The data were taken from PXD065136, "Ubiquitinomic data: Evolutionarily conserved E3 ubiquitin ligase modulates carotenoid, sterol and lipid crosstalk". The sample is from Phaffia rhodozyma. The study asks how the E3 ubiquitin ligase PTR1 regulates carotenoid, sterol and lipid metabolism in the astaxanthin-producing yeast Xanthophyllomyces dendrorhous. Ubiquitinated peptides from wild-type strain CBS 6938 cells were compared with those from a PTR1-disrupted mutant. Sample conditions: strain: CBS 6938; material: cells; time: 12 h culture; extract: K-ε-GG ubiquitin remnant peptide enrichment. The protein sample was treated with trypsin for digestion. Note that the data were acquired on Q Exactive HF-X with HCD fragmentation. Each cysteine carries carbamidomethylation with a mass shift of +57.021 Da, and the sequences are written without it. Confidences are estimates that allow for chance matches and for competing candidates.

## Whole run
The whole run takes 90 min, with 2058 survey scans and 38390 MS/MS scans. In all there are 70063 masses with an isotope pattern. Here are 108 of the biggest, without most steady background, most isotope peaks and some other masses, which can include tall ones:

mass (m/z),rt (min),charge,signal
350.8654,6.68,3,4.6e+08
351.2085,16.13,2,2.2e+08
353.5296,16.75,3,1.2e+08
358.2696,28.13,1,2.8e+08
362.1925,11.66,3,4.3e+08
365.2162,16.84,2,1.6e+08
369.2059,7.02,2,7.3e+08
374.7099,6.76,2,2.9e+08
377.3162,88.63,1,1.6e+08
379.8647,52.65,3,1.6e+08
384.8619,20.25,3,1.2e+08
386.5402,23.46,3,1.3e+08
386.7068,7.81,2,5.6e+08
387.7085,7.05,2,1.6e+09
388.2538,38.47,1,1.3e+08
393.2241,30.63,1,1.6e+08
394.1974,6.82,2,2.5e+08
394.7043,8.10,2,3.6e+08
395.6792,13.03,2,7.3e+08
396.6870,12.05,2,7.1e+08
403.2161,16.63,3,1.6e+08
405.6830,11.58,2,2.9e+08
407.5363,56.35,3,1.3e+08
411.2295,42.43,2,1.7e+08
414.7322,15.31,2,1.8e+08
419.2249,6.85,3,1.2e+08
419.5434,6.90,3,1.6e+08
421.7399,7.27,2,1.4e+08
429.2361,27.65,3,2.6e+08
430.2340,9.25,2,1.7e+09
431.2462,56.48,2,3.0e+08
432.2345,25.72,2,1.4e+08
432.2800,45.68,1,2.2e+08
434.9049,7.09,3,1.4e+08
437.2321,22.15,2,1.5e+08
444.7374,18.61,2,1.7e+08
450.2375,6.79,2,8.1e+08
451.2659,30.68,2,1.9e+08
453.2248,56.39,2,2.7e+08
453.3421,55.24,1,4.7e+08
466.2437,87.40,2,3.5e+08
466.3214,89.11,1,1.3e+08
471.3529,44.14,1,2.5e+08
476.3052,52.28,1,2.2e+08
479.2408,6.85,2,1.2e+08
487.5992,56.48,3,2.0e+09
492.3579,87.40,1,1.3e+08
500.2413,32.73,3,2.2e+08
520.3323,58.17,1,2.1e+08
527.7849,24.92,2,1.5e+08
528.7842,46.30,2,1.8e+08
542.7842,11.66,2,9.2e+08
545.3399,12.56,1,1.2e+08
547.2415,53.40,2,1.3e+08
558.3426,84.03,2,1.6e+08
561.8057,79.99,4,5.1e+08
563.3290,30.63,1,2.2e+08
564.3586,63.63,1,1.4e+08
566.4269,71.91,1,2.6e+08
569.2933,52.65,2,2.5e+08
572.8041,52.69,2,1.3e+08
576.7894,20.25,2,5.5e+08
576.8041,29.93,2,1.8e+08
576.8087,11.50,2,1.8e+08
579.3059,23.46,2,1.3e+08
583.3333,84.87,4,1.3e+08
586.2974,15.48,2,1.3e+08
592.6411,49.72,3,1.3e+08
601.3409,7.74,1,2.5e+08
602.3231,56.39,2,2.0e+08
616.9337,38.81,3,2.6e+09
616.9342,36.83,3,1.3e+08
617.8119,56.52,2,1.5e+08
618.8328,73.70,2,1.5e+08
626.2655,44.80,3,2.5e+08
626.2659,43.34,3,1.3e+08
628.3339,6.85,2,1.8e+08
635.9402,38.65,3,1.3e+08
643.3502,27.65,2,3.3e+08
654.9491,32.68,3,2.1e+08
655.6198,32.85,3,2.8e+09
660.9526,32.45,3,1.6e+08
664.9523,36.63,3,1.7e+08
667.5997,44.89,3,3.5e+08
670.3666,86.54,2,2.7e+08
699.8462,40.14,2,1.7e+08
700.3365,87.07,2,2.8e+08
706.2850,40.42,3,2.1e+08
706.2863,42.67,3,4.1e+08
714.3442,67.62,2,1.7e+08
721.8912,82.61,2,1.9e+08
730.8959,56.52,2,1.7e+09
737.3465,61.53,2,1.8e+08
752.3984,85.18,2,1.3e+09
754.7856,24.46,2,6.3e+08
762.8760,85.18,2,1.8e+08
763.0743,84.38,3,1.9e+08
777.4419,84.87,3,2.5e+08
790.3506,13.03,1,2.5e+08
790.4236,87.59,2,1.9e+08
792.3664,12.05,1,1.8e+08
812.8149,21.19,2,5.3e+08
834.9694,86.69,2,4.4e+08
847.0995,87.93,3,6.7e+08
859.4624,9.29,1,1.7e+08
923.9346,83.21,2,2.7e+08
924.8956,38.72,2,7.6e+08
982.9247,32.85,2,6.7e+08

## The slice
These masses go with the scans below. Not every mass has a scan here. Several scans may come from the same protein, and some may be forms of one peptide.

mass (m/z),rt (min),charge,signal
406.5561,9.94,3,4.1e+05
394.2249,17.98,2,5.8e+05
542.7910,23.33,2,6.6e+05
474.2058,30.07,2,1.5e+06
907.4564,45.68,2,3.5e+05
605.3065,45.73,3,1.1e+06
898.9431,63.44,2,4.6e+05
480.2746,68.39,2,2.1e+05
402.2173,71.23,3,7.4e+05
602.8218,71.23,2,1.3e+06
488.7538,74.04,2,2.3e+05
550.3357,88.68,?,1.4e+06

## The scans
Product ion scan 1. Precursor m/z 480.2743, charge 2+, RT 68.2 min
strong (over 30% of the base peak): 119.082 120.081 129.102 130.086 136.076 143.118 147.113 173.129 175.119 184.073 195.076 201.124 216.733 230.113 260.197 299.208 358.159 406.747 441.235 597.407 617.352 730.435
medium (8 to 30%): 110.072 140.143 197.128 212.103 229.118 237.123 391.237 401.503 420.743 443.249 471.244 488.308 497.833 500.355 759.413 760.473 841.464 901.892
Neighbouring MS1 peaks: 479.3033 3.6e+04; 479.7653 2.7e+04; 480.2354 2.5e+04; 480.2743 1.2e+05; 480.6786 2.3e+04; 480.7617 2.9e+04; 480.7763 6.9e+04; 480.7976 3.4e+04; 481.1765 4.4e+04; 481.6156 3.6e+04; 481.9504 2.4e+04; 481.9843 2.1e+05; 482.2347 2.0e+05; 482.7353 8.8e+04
Matched peaks: 147.113 -> y1 +K | 260.197 -> y2 +L | 488.308 -> y4 +DI | 617.352 -> y5 +E | 730.435 -> y6 +L | 230.113 -> b2 +TQ | 129.102 -> y1-H2O | 130.086 -> y1-NH3 | 841.464 -> y7-NH3 | 420.743 -> y7-H2O^2 | 212.103 -> b2-H2O | 358.159 -> int. LED | 471.244 -> int. LEDI
Peptide: TQLEDILK
Match confidence: firm, 99%
Source protein: Pre-mRNA-splicing factor ATP-dependent RNA helicase PRP16 (A0A0F7SL14, Phaffia rhodozyma)

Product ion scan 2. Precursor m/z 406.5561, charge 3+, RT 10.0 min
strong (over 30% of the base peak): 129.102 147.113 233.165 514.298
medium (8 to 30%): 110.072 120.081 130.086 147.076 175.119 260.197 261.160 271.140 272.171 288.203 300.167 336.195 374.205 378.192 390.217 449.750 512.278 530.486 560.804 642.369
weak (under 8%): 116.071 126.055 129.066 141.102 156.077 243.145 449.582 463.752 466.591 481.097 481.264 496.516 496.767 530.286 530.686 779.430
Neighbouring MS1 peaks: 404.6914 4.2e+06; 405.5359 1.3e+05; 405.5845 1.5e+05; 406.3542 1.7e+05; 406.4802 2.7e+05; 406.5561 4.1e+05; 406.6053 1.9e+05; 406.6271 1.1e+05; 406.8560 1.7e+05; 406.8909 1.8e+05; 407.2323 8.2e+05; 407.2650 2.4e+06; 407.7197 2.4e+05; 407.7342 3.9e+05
Matched peaks: 175.119 -> y1 +R | 272.171 -> y2 +P | 642.369 -> y5 +QNK | 779.430 -> y6 +H | 390.217 -> y6^2 | 463.752 -> y7^2 +F | 512.278 -> y8^2 +P | 560.804 -> y9^2 +P | 374.205 -> y9^3 | 110.072 -> immonium H | 120.081 -> immonium F
Peptide: PPPFHQNKPR
Match confidence: firm, 99%
Source protein: Protein phosphatase 1, regulatory subunit, and related proteins (A0A0F7SHV1, Phaffia rhodozyma)

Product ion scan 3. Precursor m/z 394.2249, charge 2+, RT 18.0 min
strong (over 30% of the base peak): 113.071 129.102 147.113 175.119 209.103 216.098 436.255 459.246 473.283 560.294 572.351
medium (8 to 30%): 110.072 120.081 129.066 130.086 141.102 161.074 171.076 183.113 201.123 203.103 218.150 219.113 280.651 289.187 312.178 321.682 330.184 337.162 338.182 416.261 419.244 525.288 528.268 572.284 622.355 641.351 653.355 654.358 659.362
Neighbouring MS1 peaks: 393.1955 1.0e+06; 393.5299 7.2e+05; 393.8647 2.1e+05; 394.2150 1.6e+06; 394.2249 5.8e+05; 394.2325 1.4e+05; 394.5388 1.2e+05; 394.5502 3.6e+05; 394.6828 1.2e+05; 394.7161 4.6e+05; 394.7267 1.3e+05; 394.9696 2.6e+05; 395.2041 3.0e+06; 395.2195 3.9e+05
Matched peaks: 175.119 -> y1 +R | 416.261 -> y4 +GAL | 473.283 -> y5 +G | 572.351 -> y6 +V | 216.098 -> b2 +TN
Peptide: TNVGGALR
Match confidence: firm, 99%
Source protein: Homoserine acetyltransferase (A0A0F7SFW7, Phaffia rhodozyma)

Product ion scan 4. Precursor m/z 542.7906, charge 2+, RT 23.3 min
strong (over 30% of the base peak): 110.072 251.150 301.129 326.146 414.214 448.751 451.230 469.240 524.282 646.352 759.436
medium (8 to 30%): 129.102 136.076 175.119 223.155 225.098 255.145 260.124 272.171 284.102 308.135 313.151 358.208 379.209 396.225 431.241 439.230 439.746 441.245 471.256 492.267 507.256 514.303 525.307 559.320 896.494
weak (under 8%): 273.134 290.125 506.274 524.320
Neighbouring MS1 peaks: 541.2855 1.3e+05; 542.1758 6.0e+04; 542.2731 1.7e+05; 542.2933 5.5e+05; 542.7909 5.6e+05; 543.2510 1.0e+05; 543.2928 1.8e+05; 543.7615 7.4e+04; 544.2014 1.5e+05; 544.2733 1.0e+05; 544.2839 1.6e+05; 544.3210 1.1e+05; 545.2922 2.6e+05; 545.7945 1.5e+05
Matched peaks: 175.119 -> y1 +R | 272.171 -> y2 +P | 559.320 -> y5 +SSL | 646.352 -> y6 +S | 759.436 -> y7 +L | 896.494 -> y8 +H | 448.751 -> y8^2 | 492.267 -> y9^2 +S | 326.146 -> b3 +TSH | 439.230 -> b4 +L | 255.145 -> y2-NH3 | 439.746 -> y8-H2O^2 | 308.135 -> b3-H2O | 223.155 -> int. HL-CO | 225.098 -> int. SH | 251.150 -> int. HL | 110.072 -> immonium H
Peptide: TSHLSSSLPR
Match confidence: firm, 99%
Source protein: Uncharacterized protein (A0A0F7SRJ6, Phaffia rhodozyma)

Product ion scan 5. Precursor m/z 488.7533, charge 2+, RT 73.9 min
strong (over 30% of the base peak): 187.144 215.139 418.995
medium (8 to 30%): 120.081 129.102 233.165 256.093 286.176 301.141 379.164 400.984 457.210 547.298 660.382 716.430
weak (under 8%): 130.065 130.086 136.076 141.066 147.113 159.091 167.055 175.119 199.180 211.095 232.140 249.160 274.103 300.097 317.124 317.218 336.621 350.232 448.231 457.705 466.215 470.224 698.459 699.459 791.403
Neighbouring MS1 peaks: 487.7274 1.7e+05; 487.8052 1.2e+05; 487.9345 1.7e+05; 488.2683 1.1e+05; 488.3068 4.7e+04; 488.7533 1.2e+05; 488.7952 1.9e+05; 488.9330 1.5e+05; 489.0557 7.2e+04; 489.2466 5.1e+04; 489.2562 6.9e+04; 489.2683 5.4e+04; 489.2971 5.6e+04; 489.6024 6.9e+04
Matched peaks: none
Peptide: unidentified

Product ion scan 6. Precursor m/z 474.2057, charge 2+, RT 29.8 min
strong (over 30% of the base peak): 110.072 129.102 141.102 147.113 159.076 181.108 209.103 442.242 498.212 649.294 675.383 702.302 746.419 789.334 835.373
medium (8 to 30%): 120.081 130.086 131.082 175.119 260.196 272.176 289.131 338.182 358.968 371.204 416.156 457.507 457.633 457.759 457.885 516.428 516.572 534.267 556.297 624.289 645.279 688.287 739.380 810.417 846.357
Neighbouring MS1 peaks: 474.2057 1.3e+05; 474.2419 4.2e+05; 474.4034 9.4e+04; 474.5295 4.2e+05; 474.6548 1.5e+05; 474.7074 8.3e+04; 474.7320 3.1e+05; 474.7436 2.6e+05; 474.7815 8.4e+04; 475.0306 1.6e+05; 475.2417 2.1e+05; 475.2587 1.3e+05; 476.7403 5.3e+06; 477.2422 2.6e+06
Matched peaks: 175.119 -> y1 +R | 338.182 -> y2 +Y | 498.212 -> y3 +C | 645.279 -> y4 +F | 702.302 -> y5 +G | 789.334 -> y6 +S | 846.357 -> y7 +G | 159.076 -> b2 +TG | 131.082 -> a2 | 120.081 -> immonium F
Peptide: TGSGFCYR
Match confidence: firm, 99%
Source protein: Pre-mRNA-splicing factor ATP-dependent RNA helicase PRP16 (A0A0F7SL14, Phaffia rhodozyma)

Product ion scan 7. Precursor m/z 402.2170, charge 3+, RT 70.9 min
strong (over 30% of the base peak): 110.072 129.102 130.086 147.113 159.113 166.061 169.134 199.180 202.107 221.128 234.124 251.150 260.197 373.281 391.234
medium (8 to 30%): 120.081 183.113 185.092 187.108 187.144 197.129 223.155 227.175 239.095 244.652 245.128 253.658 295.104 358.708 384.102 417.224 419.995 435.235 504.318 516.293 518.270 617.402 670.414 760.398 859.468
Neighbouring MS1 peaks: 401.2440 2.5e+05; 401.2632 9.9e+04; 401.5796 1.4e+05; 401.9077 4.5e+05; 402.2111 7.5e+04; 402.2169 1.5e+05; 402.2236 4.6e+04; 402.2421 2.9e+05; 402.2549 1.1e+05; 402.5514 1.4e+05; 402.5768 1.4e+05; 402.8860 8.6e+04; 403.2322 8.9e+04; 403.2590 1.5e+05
Matched peaks: 147.113 -> y1 +K | 518.270 -> y4 +FHS | 760.398 -> y6 +EI | 859.468 -> y7 +V | 129.102 -> y1-H2O | 130.086 -> y1-NH3 | 221.128 -> a2 | 110.072 -> immonium H | 120.081 -> immonium F
Peptide: TFPVEIFHSK
Match confidence: good, 90%
Source protein: Pre-mRNA-splicing factor ATP-dependent RNA helicase PRP16 (A0A0F7SL14, Phaffia rhodozyma)

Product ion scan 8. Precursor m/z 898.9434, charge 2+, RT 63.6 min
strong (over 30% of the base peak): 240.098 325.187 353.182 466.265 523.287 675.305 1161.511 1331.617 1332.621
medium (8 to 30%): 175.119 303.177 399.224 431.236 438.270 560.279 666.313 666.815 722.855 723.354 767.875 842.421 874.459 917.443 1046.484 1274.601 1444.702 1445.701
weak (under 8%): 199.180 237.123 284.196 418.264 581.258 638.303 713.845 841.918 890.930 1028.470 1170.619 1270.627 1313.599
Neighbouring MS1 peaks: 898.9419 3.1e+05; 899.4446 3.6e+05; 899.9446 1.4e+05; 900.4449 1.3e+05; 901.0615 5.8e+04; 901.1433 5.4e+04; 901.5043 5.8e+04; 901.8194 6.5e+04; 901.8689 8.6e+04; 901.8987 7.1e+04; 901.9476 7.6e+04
Matched peaks: 175.119 -> y1 +R | 303.177 -> y2 +Q | 431.236 -> y3 +Q | 560.279 -> y4 +E | 675.305 -> y5 +D | 917.443 -> y6 +K[+114.0429] | 1046.484 -> y7 +E | 1161.511 -> y8 +D | 581.258 -> y8^2 | 1274.601 -> y9 +L | 1331.617 -> y10 +G | 666.313 -> y10^2 | 1444.702 -> y11 +L | 722.855 -> y11^2 | 240.098 -> b2 +[-17.0265]-QQ | 353.182 -> b3 +I | 466.265 -> b4 +L | 523.287 -> b5 +G | 1028.470 -> y7-H2O | 1313.599 -> y10-H2O | 713.845 -> y11-H2O^2 | 325.187 -> a3 | 438.270 -> a4 | 284.196 -> int. ILG | 399.224 -> int. LGLD | 666.815 -> y10^2+i | 723.354 -> y11^2+i | 1332.621 -> y10+i | 1445.701 -> y11+i
Peptide: [-17.0265]-QQILGLDEK[+114.0429]DEQQR
Match confidence: firm, 99%
Source protein: Uncharacterized protein (A0A0F7SEL1, Phaffia rhodozyma)

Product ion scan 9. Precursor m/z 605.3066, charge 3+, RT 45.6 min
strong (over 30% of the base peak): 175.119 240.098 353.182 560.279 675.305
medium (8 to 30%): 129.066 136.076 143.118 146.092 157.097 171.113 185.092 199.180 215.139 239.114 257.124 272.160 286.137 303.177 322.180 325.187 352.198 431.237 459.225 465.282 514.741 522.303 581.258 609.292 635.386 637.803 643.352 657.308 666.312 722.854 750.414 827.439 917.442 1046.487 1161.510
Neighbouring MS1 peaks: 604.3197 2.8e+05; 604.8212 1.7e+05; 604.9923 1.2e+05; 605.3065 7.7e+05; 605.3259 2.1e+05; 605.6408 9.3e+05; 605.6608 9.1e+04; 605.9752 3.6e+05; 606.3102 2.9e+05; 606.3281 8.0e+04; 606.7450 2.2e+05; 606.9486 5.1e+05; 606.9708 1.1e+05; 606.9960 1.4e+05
Compared with scan 8, this peptide measures about 17.03 Da heavier. The peaks in common include that scan's y4, y5, y6, y7, y8, y8^2, y10^2 and y11^2. Moved by the same mass: that scan's b2 to 257.124.
Matched peaks: 175.119 -> y1 +R | 303.177 -> y2 +Q | 431.237 -> y3 +Q | 560.279 -> y4 +E | 675.305 -> y5 +D | 917.442 -> y6 +K[+114.0429] | 459.225 -> y6^2 | 1046.487 -> y7 +E | 1161.510 -> y8 +D | 581.258 -> y8^2 | 637.803 -> y9^2 +L | 666.312 -> y10^2 +G | 722.854 -> y11^2 +L | 257.124 -> b2 +QQ | 514.741 -> y7-H2O^2 | 239.114 -> b2-H2O | 240.098 -> b2-NH3 | 352.198 -> b3-H2O | 353.182 -> b3-NH3 | 465.282 -> b4-H2O | 522.303 -> b5-H2O | 635.386 -> b6-H2O | 750.414 -> b7-H2O | 143.118 -> int. LG-CO | 171.113 -> int. LG | 286.137 -> int. GLD
Peptide: QQILGLDEK[+114.0429]DEQQR
Match confidence: firm, 99%
Source protein: Uncharacterized protein (A0A0F7SEL1, Phaffia rhodozyma)

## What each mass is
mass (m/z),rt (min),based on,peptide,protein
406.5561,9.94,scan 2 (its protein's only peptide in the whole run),PPPFHQNKPR,"Protein phosphatase 1, regulatory subunit, and related proteins (A0A0F7SHV1) (rests on one peptide)"
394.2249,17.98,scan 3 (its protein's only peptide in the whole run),TNVGGALR,Homoserine acetyltransferase (A0A0F7SFW7) (rests on one peptide)
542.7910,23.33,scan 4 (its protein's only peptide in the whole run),TSHLSSSLPR,Uncharacterized protein (A0A0F7SRJ6) (rests on one peptide)
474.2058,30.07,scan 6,TGSGFCYR,Pre-mRNA-splicing factor ATP-dependent RNA helicase PRP16 (A0A0F7SL14)
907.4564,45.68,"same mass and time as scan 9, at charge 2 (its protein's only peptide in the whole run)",QQILGLDEK[+114.0429]DEQQR,Uncharacterized protein (A0A0F7SEL1) (rests on one peptide)
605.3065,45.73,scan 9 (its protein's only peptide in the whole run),QQILGLDEK[+114.0429]DEQQR,Uncharacterized protein (A0A0F7SEL1) (rests on one peptide)
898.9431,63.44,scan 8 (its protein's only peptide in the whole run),[-17.0265]-QQILGLDEK[+114.0429]DEQQR,Uncharacterized protein (A0A0F7SEL1) (rests on one peptide)
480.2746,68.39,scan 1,TQLEDILK,Pre-mRNA-splicing factor ATP-dependent RNA helicase PRP16 (A0A0F7SL14)
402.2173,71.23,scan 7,TFPVEIFHSK,Pre-mRNA-splicing factor ATP-dependent RNA helicase PRP16 (A0A0F7SL14)
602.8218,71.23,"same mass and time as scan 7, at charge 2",TFPVEIFHSK,Pre-mRNA-splicing factor ATP-dependent RNA helicase PRP16 (A0A0F7SL14)
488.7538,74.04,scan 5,unknown,-
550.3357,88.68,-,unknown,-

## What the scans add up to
- Scans 1, 6 and 7: 3 peptides of Pre-mRNA-splicing factor ATP-dependent RNA helicase PRP16 (A0A0F7SL14, Phaffia rhodozyma). These scans cover residues 763-772, 915-922 and 1101-1108 of its 1299 residues.